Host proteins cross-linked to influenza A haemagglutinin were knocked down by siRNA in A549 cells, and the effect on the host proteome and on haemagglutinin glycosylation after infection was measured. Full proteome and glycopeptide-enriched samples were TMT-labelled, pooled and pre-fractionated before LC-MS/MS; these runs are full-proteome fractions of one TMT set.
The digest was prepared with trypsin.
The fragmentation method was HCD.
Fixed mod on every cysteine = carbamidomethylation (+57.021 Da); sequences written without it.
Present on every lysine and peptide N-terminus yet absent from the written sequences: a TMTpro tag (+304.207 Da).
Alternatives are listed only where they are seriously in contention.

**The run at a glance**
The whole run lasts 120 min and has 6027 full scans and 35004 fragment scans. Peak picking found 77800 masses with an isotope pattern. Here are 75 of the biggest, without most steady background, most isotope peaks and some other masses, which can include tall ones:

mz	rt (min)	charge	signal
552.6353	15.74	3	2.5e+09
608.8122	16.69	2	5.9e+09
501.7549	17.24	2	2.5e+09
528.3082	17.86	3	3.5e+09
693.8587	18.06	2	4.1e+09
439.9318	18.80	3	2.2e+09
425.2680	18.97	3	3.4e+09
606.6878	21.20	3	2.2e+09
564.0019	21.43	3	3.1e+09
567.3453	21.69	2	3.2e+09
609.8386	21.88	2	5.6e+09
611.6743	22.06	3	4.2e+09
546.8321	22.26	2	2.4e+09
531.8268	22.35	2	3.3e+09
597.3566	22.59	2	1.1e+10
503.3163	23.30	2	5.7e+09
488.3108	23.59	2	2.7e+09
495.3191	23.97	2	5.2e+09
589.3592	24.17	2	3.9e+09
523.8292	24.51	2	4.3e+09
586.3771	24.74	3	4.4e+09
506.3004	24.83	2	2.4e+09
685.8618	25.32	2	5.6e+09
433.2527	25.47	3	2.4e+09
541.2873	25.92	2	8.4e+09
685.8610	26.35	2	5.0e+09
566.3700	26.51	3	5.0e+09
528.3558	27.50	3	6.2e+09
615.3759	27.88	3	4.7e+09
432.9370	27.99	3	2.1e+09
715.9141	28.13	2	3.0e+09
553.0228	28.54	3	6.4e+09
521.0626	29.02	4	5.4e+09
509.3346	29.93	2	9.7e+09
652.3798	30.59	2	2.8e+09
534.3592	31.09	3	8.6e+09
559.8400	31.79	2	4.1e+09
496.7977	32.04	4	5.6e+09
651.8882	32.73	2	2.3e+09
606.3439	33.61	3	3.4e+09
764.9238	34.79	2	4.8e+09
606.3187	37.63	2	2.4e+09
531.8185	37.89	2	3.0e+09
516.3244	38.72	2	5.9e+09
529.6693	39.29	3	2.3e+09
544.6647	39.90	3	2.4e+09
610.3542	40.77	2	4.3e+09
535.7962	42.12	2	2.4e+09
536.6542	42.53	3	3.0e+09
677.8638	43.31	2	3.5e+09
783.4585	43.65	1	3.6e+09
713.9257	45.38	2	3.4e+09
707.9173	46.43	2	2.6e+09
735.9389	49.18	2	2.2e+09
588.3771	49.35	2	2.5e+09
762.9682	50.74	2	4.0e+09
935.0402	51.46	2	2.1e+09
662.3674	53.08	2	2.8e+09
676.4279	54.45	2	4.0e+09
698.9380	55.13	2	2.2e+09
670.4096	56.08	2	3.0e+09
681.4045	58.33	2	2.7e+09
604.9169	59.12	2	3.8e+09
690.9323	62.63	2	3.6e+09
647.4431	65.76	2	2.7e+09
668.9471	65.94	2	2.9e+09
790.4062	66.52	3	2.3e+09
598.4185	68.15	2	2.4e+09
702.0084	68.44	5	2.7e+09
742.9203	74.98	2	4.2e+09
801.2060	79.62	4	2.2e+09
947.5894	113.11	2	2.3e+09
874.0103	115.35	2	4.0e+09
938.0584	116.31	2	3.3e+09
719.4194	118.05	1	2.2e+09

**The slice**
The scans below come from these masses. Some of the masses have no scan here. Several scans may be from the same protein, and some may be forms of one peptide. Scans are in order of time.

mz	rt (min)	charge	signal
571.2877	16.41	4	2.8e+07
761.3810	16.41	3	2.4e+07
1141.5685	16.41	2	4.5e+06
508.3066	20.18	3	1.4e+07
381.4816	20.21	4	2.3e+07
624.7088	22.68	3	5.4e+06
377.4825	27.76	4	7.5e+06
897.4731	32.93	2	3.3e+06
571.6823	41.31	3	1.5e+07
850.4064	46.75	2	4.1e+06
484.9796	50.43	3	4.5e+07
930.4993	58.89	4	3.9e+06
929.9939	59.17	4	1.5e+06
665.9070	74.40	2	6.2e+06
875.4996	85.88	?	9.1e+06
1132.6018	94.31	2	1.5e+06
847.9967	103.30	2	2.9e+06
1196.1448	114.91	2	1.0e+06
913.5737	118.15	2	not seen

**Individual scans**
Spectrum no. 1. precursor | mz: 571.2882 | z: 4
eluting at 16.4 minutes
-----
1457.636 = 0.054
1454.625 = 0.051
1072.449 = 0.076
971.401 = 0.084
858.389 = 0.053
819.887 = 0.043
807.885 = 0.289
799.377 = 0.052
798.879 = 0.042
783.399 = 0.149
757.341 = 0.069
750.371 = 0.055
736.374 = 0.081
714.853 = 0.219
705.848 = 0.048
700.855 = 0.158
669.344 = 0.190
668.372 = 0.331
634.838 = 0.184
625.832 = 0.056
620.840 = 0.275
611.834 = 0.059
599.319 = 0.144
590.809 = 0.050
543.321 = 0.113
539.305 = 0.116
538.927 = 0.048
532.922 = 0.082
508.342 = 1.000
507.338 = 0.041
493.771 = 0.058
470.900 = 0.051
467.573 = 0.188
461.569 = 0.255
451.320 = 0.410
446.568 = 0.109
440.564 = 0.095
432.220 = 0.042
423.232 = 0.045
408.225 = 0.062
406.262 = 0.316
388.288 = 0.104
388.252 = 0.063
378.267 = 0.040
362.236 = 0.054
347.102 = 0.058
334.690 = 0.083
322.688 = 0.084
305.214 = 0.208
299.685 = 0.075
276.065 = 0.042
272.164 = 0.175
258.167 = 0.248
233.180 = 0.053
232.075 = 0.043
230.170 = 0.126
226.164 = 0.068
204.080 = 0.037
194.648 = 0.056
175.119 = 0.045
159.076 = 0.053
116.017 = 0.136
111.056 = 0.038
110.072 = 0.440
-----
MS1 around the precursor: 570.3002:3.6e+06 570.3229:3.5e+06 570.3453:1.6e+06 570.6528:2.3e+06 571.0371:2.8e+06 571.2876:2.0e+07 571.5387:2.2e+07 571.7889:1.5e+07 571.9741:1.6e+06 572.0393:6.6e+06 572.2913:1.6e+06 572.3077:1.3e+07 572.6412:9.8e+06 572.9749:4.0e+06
Suggested sequence: THTGERPNACADCGK (prob. 0.99)
Source protein: Zinc finger protein 787 (ZNF787, Q6DD87)
What each peak is:
y1+	451.320
y1++	226.164
y2+	508.342
y3+	668.372
y3++	334.690
y4+	783.399
y12++	819.887
b1+	406.262
b2+	543.321
b2++	272.164
b3++	322.688
b6++	493.771
b8++	599.319
b9++	634.838
b10++	714.853
b11++	750.371
b12++	807.885
b12+++	538.927
b8-NH3++	590.809
b9-H2O++	625.832
b10-H2O++	705.848
b12-H2O++	798.879
b12-NH3++	799.377
a1+	378.267
internal TG	159.076
internal AC-CO	204.080
internal AC	232.075
internal DC	276.065
internal CAD	347.102
immonium H	110.072
cleaved tag	305.214

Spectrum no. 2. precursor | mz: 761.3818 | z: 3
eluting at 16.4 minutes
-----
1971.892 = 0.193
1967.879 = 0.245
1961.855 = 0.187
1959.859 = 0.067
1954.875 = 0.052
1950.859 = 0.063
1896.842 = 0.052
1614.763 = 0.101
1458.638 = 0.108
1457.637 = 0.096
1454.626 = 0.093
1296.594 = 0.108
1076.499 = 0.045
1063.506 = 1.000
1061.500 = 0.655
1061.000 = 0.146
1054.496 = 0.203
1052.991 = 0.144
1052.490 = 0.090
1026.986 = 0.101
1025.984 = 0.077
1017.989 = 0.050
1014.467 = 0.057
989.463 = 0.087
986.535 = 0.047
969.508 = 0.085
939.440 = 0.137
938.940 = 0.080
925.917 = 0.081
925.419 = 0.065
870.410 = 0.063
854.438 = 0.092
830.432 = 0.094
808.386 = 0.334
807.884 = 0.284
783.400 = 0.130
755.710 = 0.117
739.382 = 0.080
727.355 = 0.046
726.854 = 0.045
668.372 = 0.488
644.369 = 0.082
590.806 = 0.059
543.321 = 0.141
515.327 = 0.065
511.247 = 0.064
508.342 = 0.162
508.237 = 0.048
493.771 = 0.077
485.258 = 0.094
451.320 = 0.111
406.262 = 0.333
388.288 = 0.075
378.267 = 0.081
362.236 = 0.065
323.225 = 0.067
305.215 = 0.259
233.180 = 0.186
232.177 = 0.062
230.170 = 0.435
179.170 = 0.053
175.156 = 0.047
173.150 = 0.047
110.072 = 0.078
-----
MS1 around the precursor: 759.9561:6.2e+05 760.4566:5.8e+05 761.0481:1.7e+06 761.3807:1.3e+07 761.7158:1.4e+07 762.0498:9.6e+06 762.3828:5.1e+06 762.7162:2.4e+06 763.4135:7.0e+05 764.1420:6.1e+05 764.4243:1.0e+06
The same neutral mass as scan 1, in a different charge state and at about the same time. Recurring here: scan 1's b1+, b2+, b6++, b12++, y1+, y2+, y3+ and y4+.
Suggested sequence: THTGERPNACADCGK (prob. 0.99)
Source protein: Zinc finger protein 787 (ZNF787, Q6DD87)
What each peak is:
y1+	451.320
y2+	508.342
y3+	668.372
y4+	783.400
y5+	854.438
y6+	1014.467
y9+	1296.594
y10++	726.854
y13++	870.410
y14++	938.940
b1+	406.262
b2+	543.321
b3+	644.369
b5+	830.432
b6+	986.535
b6++	493.771
b12+	1614.763
b12++	807.884
b6-NH3+	969.508
b6-NH3++	485.258
b8-NH3++	590.806
a1+	378.267
a2+	515.327
p-NH3+++	755.710
immonium H	110.072
cleaved tag	305.215
y10++ 13C	727.355
b12++ 13C	808.386
y14++ 13C	939.440

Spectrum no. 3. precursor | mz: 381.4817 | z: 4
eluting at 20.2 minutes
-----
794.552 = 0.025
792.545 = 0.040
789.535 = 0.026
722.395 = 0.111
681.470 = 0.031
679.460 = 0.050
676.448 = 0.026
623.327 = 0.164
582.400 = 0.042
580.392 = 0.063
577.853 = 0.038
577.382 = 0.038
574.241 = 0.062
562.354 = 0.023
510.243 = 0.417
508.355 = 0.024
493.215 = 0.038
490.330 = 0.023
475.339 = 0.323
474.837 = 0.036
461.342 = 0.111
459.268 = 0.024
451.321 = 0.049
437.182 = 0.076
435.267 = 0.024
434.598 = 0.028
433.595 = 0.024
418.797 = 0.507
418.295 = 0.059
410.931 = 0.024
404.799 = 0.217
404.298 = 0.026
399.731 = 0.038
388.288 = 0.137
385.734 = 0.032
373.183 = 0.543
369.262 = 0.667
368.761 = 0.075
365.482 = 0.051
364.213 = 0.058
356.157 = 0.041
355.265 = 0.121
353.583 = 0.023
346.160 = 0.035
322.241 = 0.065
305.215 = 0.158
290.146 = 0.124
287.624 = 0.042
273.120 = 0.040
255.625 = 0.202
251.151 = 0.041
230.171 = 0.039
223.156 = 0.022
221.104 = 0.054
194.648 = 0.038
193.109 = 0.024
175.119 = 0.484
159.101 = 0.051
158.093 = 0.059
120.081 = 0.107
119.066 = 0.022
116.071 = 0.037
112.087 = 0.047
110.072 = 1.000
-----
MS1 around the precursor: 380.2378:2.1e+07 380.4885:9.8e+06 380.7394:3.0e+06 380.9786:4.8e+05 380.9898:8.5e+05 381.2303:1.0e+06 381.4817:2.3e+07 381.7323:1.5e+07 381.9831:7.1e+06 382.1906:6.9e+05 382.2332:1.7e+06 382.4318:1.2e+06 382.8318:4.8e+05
Suggested sequence: KVLHM(ox)DR (prob. 0.99)
Source protein: Rab GDP dissociation inhibitor beta (GDI2, P50395) (or a close relative)
What each peak is:
y1+	175.119
y2+	290.146
y3+	437.182
y4+	574.241
y4++	287.624
b1++	369.262
b2++	418.797
b3++	475.339
y1-NH3+	158.093
y2-NH3+	273.120
y3-CH4SO+	373.183
y4-CH4SO+	510.243
y4-CH4SO++	255.625
y5-CH4SO+	623.327
y6-CH4SO+	722.395
p-CH4SO++++	365.482
internal LH-CO	223.156
internal LH	251.151
immonium H	110.072
immonium R-NH3	112.087
cleaved tag	305.215

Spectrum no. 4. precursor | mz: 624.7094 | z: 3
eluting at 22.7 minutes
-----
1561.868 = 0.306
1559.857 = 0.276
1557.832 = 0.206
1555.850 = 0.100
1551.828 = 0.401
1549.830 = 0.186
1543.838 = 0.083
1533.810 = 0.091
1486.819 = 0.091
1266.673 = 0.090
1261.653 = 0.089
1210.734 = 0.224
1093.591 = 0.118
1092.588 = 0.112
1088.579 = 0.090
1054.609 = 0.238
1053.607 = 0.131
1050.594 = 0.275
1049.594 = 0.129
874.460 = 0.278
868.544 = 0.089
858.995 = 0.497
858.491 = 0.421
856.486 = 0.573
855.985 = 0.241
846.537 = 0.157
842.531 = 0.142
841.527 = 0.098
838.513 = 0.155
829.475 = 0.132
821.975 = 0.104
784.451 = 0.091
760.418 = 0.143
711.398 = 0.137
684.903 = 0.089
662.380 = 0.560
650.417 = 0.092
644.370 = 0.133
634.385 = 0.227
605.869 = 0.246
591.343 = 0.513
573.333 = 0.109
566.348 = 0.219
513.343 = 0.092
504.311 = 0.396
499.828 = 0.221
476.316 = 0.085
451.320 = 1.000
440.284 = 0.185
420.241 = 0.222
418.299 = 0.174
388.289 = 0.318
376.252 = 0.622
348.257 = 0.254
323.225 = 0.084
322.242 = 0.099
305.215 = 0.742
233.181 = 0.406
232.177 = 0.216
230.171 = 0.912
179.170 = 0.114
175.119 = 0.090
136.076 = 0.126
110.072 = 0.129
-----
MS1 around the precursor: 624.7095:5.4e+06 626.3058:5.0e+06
Suggested sequence: AQSAPDKDK (prob. 0.90)
Source protein: Rho guanine nucleotide exchange factor 11 (ARHGEF11, O15085)
What each peak is:
y1+	451.320
y2+	566.348
y3++	499.828
y5+	1210.734
y5++	605.869
y7++	684.903
b1+	376.252
b2+	504.311
b3+	591.343
b4+	662.380
b6+	874.460
b8++	711.398
b3-H2O+	573.333
b4-H2O+	644.370
a1+	348.257
a2+	476.316
a4+	634.385
internal PDKD	760.418
cleaved tag	305.215

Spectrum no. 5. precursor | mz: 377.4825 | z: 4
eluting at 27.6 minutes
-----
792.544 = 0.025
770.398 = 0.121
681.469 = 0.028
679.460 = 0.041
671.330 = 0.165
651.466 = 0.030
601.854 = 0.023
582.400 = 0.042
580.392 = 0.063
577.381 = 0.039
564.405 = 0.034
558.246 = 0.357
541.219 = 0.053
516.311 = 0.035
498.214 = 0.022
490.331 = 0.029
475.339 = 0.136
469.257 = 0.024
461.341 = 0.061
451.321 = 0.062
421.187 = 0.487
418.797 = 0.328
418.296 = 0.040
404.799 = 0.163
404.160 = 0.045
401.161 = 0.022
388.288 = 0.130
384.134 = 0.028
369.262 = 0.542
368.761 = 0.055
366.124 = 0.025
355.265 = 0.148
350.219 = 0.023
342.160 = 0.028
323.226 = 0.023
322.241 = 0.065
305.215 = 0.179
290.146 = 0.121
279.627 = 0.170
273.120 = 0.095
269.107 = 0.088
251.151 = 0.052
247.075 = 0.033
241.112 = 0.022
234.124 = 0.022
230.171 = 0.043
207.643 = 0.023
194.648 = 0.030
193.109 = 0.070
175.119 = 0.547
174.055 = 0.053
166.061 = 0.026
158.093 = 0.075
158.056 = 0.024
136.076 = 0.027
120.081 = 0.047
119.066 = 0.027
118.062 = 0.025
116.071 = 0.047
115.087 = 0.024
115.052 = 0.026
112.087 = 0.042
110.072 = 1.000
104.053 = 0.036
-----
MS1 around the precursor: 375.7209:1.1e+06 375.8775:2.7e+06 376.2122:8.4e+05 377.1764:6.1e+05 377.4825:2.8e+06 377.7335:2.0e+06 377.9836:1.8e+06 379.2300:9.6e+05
Compared with scan 3, the neutral mass is about 16.00 Da lighter. The peaks in common include that scan's b1++, b2++, b3++, y1+ and y2+. Shifted by that mass, divided by the ion's charge: scan 3's y3+ to 421.187, y4+ to 558.246, y4++ to 279.627.
Suggested sequence: KVLHMDR (prob. 0.99)
Source protein: Rab GDP dissociation inhibitor beta (GDI2, P50395) (or a close relative)
What each peak is:
y1+	175.119
y2+	290.146
y3+	421.187
y4+	558.246
y4++	279.627
y5+	671.330
y6+	770.398
b1++	369.262
b2++	418.797
b3++	475.339
y1-NH3+	158.093
y2-NH3+	273.120
y3-NH3+	404.160
y4-NH3+	541.219
internal HM-CO	241.112
internal MD	247.075
internal LH	251.151
internal HM	269.107
internal VLH	350.219
internal HMD	384.134
immonium M	104.053
immonium H	110.072
immonium R-NH3	112.087
cleaved tag	305.215

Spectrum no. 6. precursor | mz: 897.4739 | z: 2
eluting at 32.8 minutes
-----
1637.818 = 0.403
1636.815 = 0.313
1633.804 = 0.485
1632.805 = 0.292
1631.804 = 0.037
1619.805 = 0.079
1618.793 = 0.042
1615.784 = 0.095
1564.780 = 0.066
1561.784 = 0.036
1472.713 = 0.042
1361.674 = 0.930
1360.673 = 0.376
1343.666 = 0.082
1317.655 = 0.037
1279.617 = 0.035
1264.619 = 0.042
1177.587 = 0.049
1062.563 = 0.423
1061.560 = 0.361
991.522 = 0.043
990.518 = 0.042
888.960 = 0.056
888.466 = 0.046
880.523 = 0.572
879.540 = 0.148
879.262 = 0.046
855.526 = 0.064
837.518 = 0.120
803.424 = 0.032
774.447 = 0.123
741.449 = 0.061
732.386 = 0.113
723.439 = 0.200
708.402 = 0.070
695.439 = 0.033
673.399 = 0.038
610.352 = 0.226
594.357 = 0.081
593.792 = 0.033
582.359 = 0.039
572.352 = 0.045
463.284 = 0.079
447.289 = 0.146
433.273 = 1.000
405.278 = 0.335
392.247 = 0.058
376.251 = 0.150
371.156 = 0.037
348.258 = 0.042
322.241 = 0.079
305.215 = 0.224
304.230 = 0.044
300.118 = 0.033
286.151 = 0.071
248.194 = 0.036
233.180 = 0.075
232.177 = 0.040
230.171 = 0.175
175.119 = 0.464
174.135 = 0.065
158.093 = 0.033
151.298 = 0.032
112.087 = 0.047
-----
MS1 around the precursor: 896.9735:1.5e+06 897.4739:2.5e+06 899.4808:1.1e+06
Suggested sequence: QPSDASETTGLVQR isolated at M+1 (prob. 0.99)
Source protein: Rho guanine nucleotide exchange factor 11 (ARHGEF11, O15085)
What each peak is:
y1+	175.119
y5+	572.352
y6+	673.399
y7+	774.447
y9+	990.518
y10+	1061.560
y13+	1360.673
b1+	433.273
b4+	732.386
b5+	803.424
y1-NH3+	158.093
y2-NH3+	286.151
a1+	405.278
p-NH3++	888.466
internal PSD	300.118
internal PSDA	371.156
immonium R-NH3	112.087
cleaved tag	305.215
p-NH3++ 13C	888.960
y9+ 13C	991.522
y10+ 13C	1062.563
y13+ 13C	1361.674

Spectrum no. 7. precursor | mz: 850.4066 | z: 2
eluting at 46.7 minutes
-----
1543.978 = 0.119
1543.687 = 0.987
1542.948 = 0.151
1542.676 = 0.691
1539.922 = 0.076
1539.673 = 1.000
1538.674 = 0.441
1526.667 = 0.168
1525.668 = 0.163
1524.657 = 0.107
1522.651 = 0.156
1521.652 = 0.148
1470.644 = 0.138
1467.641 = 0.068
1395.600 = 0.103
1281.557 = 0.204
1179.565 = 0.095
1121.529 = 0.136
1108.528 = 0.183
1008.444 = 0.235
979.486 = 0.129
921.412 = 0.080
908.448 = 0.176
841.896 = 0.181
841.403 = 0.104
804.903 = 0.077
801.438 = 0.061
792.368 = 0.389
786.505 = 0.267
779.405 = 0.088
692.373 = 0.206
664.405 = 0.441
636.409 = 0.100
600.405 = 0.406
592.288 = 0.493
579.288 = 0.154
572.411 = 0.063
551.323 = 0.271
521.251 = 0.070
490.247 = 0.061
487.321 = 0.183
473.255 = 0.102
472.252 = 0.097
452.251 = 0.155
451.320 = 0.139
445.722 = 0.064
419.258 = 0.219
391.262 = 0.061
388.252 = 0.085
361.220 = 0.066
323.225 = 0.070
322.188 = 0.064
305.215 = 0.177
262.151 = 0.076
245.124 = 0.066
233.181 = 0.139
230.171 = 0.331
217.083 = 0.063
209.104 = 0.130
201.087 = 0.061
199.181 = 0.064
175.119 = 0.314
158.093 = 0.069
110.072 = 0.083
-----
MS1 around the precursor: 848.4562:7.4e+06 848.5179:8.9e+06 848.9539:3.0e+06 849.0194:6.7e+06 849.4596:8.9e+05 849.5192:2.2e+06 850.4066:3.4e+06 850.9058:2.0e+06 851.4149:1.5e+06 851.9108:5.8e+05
Suggested sequence: NCLSEAEACVSR (prob. 0.99)
Source protein: Lysine-specific demethylase 5C (KDM5C, P41229)
What each peak is:
y1+	175.119
y2+	262.151
y3+	361.220
y4+	521.251
y5+	592.288
y7+	792.368
y8+	921.412
y9+	1008.444
y10+	1121.529
y11+	1281.557
b1+	419.258
b2+	579.288
b3+	692.373
b4+	779.405
b5+	908.448
b6+	979.486
b7+	1108.528
b8+	1179.565
y1-NH3+	158.093
y2-NH3+	245.124
a1+	391.262
p-H2O++	841.403
p-NH3++	841.896
cleaved tag	305.215

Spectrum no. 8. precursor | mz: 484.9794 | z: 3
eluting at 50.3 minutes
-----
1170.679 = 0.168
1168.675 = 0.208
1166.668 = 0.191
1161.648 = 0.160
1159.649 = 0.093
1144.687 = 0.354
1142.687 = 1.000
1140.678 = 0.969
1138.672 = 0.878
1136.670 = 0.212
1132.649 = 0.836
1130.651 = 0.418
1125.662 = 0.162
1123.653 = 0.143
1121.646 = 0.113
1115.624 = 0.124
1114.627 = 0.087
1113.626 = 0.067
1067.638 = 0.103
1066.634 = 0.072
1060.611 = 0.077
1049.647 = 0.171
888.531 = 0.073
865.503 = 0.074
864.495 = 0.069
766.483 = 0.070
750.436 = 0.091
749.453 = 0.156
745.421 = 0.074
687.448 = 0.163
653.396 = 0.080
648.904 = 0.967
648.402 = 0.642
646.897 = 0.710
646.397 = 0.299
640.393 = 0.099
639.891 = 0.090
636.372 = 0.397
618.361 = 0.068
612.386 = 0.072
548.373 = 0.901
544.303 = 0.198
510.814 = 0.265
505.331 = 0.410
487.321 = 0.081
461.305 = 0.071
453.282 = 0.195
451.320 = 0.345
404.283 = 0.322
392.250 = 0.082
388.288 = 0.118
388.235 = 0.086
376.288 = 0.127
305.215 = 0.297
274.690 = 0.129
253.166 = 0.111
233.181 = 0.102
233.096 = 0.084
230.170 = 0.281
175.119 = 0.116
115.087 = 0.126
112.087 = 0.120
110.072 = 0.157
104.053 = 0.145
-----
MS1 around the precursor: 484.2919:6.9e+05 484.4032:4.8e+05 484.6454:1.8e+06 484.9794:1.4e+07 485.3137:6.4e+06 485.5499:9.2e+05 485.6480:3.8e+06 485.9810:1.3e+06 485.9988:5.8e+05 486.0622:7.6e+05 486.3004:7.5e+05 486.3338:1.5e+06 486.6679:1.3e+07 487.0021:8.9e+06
Suggested sequence: VTMLRPK (prob. 0.99)
Source protein: Double-strand break repair protein MRE11 (MRE11, P49959)
What each peak is:
y1+	451.320
y2+	548.373
y2++	274.690
y6+	1049.647
b1+	404.283
b2+	505.331
b3+	636.372
b4+	749.453
b5++	453.282
y3-NH3+	687.448
b2-H2O+	487.321
b3-H2O+	618.361
b5-NH3+	888.531
a1+	376.288
immonium M	104.053
immonium R-NH3	112.087
cleaved tag	305.215

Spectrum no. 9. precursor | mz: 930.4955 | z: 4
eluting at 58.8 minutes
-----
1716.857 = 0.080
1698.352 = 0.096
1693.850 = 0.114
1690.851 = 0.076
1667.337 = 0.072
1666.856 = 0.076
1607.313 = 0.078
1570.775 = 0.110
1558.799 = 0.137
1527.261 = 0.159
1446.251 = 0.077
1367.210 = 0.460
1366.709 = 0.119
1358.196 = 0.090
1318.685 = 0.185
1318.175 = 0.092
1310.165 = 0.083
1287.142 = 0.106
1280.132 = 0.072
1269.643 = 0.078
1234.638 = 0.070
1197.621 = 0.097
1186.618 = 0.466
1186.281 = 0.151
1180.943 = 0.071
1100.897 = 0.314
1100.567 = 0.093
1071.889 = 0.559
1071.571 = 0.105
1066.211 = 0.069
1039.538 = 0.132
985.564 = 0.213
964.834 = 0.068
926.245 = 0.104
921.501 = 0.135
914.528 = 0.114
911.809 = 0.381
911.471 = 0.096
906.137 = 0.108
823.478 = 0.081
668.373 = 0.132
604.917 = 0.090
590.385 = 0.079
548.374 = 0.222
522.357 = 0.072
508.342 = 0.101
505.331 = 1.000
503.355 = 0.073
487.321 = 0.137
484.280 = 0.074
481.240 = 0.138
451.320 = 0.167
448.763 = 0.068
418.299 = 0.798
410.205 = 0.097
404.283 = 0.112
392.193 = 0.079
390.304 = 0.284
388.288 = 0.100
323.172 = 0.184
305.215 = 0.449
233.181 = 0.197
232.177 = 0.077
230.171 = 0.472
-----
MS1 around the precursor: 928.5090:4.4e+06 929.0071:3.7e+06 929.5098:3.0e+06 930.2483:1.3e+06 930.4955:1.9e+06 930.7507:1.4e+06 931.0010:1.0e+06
Suggested sequence: LSPPQSAPPAGPPPRPRPPAPYICN(deam)ECGK isolated at M+1 (prob. 0.80); alternatively LSPPQSAPPAGPPPRPRPPAPYICNECGK isolated at M+2 (prob. 0.10)
Deamidation and a 13C precursor both add about 1 Da.
Source protein: Zinc finger protein 787 (ZNF787, Q6DD87)
What each peak is (best match):
y1+	451.320
y2+	508.342
y3+	668.373
y19++	1234.638
y21++	1318.685
y22++	1367.210
y22+++	911.809
y24++	1446.251
y26++	1558.799
y26+++	1039.538
y27++	1607.313
y27+++	1071.889
y28+++	1100.897
b1+	418.299
b2+	505.331
b6+	914.528
b7+	985.564
y16-NH3++	1100.567
y18-NH3++	1197.621
y21-NH3++	1310.165
y22-H2O++	1358.196
b2-H2O+	487.321
a1+	390.304
internal PPQ	323.172
internal SPPQ	410.205
internal PPQSA	481.240
cleaved tag	305.215

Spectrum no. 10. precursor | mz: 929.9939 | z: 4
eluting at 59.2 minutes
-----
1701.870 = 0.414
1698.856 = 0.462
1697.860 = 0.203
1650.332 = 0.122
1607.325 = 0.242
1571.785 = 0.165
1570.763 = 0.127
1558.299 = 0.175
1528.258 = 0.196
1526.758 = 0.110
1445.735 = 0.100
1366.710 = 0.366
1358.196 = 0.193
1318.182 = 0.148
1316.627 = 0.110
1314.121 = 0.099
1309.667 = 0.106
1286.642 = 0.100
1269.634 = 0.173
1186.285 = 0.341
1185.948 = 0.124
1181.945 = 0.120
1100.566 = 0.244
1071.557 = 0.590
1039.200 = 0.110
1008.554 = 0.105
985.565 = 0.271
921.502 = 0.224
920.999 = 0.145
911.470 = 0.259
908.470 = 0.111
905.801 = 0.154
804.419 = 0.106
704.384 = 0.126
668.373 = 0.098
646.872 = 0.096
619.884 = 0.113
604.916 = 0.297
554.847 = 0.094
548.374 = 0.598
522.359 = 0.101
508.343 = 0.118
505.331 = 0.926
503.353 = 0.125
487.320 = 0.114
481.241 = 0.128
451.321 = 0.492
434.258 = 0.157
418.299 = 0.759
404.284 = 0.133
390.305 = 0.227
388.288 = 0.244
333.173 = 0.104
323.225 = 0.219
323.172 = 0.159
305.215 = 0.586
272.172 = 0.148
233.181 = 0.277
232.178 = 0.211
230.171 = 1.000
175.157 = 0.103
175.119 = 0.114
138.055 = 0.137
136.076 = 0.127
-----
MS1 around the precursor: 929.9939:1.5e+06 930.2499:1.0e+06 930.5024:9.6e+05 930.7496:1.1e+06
Suggested sequence: LSPPQSAPPAGPPPRPRPPAPYICNECGK (prob. 0.90)
Source protein: Zinc finger protein 787 (ZNF787, Q6DD87)
What each peak is:
y1+	451.321
y2+	508.343
y3+	668.373
y21++	1318.182
y22++	1366.710
y24++	1445.735
y26++	1558.299
y26+++	1039.200
y27+++	1071.557
y28++	1650.332
y28+++	1100.566
b1+	418.299
b2+	505.331
b7+	985.565
y21-NH3++	1309.667
y22-NH3++	1358.196
b2-H2O+	487.320
a1+	390.305
internal PPQ	323.172
internal PPQSA	481.241
immonium Y	136.076
cleaved tag	305.215

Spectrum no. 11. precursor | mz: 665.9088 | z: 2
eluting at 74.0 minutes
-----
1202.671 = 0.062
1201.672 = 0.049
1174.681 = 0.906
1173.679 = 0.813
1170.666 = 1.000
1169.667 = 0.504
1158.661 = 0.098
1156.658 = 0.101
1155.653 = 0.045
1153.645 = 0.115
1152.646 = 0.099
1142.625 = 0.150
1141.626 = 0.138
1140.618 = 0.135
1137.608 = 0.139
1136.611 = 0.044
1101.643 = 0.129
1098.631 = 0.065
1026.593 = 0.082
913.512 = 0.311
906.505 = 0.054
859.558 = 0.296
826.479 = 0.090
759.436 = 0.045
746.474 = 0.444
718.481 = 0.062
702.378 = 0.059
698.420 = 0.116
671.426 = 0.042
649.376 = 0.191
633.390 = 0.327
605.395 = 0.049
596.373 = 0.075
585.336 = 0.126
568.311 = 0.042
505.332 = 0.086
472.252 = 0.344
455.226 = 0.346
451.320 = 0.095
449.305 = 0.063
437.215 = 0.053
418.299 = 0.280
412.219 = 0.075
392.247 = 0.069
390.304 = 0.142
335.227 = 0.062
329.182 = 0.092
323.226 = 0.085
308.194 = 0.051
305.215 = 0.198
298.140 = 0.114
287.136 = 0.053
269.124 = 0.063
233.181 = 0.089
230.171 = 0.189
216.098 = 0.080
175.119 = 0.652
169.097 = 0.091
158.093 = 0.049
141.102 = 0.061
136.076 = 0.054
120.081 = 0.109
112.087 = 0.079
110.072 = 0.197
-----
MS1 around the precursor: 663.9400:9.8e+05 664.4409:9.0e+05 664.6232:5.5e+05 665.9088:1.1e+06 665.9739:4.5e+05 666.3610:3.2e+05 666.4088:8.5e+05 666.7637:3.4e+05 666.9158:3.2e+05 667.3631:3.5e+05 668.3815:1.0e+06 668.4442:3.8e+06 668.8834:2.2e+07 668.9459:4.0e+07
Suggested sequence: LSQLLPAER (prob. 0.99)
Source protein: Sorting nexin-15 (SNX15, Q9NRS6)
What each peak is:
y1+	175.119
y4+	472.252
y5+	585.336
y6+	698.420
y7+	826.479
y8+	913.512
b1+	418.299
b2+	505.332
b3+	633.390
b4+	746.474
b5+	859.558
y1-NH3+	158.093
y2-NH3+	287.136
y4-NH3+	455.226
y5-NH3+	568.311
a1+	390.304
a3+	605.395
a4+	718.481
internal PAE	298.140
internal SQL	329.182
immonium R-NH3	112.087
cleaved tag	305.215

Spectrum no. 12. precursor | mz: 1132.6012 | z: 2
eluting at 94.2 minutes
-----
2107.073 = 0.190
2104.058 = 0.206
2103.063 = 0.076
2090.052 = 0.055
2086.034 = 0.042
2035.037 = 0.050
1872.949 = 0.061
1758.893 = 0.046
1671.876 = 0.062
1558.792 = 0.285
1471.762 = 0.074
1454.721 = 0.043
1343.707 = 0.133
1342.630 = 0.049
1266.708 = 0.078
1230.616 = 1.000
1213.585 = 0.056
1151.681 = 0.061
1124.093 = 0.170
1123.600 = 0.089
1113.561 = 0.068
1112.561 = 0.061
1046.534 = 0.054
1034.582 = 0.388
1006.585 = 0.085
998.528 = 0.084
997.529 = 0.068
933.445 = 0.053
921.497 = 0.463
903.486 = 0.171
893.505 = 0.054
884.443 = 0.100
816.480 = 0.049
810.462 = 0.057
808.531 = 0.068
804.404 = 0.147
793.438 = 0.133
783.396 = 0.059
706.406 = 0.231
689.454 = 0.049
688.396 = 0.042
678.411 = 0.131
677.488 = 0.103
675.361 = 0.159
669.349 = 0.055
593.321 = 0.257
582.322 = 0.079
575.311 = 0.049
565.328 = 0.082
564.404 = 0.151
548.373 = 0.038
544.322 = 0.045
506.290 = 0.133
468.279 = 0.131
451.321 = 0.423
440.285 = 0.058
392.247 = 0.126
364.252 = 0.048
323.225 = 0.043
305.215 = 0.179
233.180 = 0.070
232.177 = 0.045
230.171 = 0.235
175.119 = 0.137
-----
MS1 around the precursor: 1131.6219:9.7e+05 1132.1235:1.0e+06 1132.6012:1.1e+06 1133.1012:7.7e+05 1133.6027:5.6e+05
Suggested sequence: SNSISQIPSLEEMQQLR (prob. 0.99)
Source protein: TGF-beta-activated kinase 1 and MAP3K7-binding protein 2 (TAB2, Q9NYJ8)
What each peak is:
y1+	175.119
y4+	544.322
y5+	675.361
y6+	804.404
y7+	933.445
y8+	1046.534
y10+	1230.616
y11+	1343.707
y12+	1471.762
y13+	1558.792
y14+	1671.876
y15+	1758.893
y16+	1872.949
b1+	392.247
b2+	506.290
b3+	593.321
b4+	706.406
b5+	793.438
b6+	921.497
b7+	1034.582
y10-NH3+	1213.585
y12-NH3+	1454.721
b3-H2O+	575.311
b4-H2O+	688.396
b6-H2O+	903.486
a1+	364.252
a3+	565.328
a4+	678.411
a6+	893.505
a7+	1006.585
p-H2O++	1123.600
p-NH3++	1124.093
cleaved tag	305.215

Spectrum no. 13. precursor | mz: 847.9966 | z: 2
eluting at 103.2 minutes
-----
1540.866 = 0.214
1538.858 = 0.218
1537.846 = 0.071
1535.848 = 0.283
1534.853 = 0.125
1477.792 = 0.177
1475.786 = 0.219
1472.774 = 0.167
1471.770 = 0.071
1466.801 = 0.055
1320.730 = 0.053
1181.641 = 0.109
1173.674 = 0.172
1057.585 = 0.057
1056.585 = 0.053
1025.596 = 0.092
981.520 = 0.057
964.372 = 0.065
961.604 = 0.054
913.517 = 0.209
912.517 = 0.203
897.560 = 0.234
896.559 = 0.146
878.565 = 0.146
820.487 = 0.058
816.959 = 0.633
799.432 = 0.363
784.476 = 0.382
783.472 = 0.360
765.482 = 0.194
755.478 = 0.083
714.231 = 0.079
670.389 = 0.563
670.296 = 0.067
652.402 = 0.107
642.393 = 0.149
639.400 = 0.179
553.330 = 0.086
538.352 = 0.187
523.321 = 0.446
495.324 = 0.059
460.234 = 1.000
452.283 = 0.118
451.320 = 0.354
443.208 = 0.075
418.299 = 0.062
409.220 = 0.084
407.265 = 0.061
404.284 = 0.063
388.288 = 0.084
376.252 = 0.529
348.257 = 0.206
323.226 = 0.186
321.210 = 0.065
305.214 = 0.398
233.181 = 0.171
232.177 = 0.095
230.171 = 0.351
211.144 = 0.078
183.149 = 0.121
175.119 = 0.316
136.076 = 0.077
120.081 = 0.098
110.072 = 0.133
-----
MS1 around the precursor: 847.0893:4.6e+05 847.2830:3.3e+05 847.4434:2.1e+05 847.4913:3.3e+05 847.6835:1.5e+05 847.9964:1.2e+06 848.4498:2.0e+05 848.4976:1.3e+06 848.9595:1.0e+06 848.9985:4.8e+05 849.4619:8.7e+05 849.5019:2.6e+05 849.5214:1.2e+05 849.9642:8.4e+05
Suggested sequence: AFFIICTSK (prob. 0.99)
Source protein: Rho guanine nucleotide exchange factor 11 (ARHGEF11, O15085)
What each peak is:
y1+	451.320
y2+	538.352
y3+	639.400
y4+	799.432
y5+	912.517
y6+	1025.596
b1+	376.252
b2+	523.321
b3+	670.389
b4+	783.472
b5+	896.559
b6+	1056.585
a1+	348.257
a2+	495.324
a3+	642.393
a4+	755.478
immonium F	120.081
cleaved tag	305.214
y5+ 13C	913.517
b6+ 13C	1057.585

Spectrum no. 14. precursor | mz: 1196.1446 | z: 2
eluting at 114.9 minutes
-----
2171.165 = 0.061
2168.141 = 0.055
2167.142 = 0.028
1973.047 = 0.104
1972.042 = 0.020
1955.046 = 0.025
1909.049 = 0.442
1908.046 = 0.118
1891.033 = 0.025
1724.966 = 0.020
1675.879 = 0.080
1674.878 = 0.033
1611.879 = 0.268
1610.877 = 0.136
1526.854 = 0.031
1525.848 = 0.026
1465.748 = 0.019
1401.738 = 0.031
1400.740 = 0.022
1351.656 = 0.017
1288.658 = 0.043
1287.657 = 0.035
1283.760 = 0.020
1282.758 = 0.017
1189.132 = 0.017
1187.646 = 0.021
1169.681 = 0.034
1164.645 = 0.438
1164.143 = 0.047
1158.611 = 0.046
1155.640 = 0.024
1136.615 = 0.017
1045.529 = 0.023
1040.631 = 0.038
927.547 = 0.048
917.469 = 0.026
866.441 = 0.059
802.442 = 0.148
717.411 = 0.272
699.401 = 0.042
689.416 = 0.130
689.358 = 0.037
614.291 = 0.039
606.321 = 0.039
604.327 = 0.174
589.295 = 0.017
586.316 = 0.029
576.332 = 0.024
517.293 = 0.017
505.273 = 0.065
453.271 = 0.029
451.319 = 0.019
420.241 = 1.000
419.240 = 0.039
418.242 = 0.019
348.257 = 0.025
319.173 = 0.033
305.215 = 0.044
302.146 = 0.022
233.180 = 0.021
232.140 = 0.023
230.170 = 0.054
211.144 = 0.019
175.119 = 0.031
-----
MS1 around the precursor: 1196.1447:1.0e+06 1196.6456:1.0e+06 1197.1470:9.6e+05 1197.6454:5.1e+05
Suggested sequence: DPSLPLLELQDIM(ox)TSVSGR (prob. 0.99)
Source protein: Acetyl-CoA carboxylase 1 (ACACA, Q13085)
What each peak is:
y1+	175.119
y2+	232.140
y3+	319.173
y4+	418.242
y5+	505.273
y6+	606.321
y8+	866.441
y12+	1351.656
y15+	1674.878
y18+	1972.042
b1+	420.241
b2+	517.293
b3+	604.327
b4+	717.411
b6+	927.547
b7+	1040.631
b8+	1169.681
b9+	1282.758
b11+	1525.848
y3-NH3+	302.146
y6-NH3+	589.295
y7-CH4SO+	689.358
y8-CH4SO+	802.442
y9-CH4SO+	917.469
y10-CH4SO+	1045.529
y11-CH4SO+	1158.611
y12-CH4SO+	1287.657
y13-CH4SO+	1400.740
y15-CH4SO+	1610.877
y18-CH4SO+	1908.046
b3-H2O+	586.316
b4-H2O+	699.401
a3+	576.332
a4+	689.416
p-CH4SO++	1164.143
internal LP	211.144
internal PLLE	453.271
cleaved tag	305.215
b9+ 13C	1283.760
y12-CH4SO+ 13C	1288.658
y13-CH4SO+ 13C	1401.738
b11+ 13C	1526.854

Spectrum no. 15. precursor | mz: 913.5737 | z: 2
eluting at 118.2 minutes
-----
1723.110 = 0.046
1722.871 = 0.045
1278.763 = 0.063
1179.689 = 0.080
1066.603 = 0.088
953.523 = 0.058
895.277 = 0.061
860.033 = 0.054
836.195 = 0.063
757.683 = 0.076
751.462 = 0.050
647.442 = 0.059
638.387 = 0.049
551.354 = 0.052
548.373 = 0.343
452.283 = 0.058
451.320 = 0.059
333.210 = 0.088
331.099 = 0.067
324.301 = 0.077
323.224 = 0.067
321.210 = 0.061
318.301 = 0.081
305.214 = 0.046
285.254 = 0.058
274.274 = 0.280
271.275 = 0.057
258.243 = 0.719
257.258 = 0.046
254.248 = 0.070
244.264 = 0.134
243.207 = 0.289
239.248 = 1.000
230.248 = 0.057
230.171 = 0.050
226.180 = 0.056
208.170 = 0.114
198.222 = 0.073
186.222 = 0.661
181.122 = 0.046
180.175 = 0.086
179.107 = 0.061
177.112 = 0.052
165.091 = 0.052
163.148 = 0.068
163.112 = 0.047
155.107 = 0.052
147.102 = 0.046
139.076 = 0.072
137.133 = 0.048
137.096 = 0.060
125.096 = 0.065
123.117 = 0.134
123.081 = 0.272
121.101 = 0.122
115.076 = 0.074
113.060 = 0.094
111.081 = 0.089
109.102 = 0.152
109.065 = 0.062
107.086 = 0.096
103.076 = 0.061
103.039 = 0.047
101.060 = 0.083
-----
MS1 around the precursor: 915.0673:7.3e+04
Suggested sequence: FVSISDLLVPK (prob. 0.90)
Source protein: Rab GDP dissociation inhibitor beta (GDI2, P50395)
What each peak is:
y1+	451.320
y2+	548.373
y3+	647.442
b1+	452.283
b2+	551.354
b3+	638.387
b4+	751.462
b6+	953.523
b7+	1066.603
b8+	1179.689
b9+	1278.763
cleaved tag	305.214

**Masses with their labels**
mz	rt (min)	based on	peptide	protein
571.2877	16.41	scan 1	THTGERPNACADCGK	ZNF787
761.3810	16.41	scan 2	THTGERPNACADCGK	ZNF787
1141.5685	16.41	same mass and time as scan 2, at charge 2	THTGERPNACADCGK	ZNF787
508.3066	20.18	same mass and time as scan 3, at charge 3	KVLHM(ox)DR	GDI2 (or a close relative)
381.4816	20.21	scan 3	KVLHM(ox)DR	GDI2 (or a close relative)
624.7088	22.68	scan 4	AQSAPDKDK	ARHGEF11
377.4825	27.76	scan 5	KVLHMDR	GDI2 (or a close relative)
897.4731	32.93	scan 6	QPSDASETTGLVQR isolated at M+1	ARHGEF11
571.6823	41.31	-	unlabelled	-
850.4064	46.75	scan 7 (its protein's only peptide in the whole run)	NCLSEAEACVSR	KDM5C (rests on one peptide)
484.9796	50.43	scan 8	VTMLRPK	MRE11
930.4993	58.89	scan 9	LSPPQSAPPAGPPPRPRPPAPYICN(deam)ECGK isolated at M+1 (uncertain)	ZNF787
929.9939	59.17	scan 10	LSPPQSAPPAGPPPRPRPPAPYICNECGK	ZNF787
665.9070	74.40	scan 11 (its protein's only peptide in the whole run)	LSQLLPAER	SNX15 (rests on one peptide)
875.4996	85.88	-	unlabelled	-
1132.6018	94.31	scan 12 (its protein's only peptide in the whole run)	SNSISQIPSLEEMQQLR	TAB2 (rests on one peptide)
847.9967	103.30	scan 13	AFFIICTSK	ARHGEF11
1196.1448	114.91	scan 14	DPSLPLLELQDIM(ox)TSVSGR	ACACA
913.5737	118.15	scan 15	FVSISDLLVPK	GDI2

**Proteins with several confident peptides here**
- Scans 1, 2, 9 and 10: 2 peptides of Zinc finger protein 787 (ZNF787, Q6DD87). These scans cover residues 45-73 and 87-101 of its 382 residues.
- Scans 3, 5 and 15: 2 peptides of Rab GDP dissociation inhibitor beta (GDI2, P50395). These scans cover residues 29-35 and 380-390 of its 445 residues. 1 of the peptides could also come from a close relative.
- Scans 4, 6 and 13: 3 peptides of Rho guanine nucleotide exchange factor 11 (ARHGEF11, O15085). These scans cover residues 33-46, 499-507 and 1042-1050 of its 1522 residues.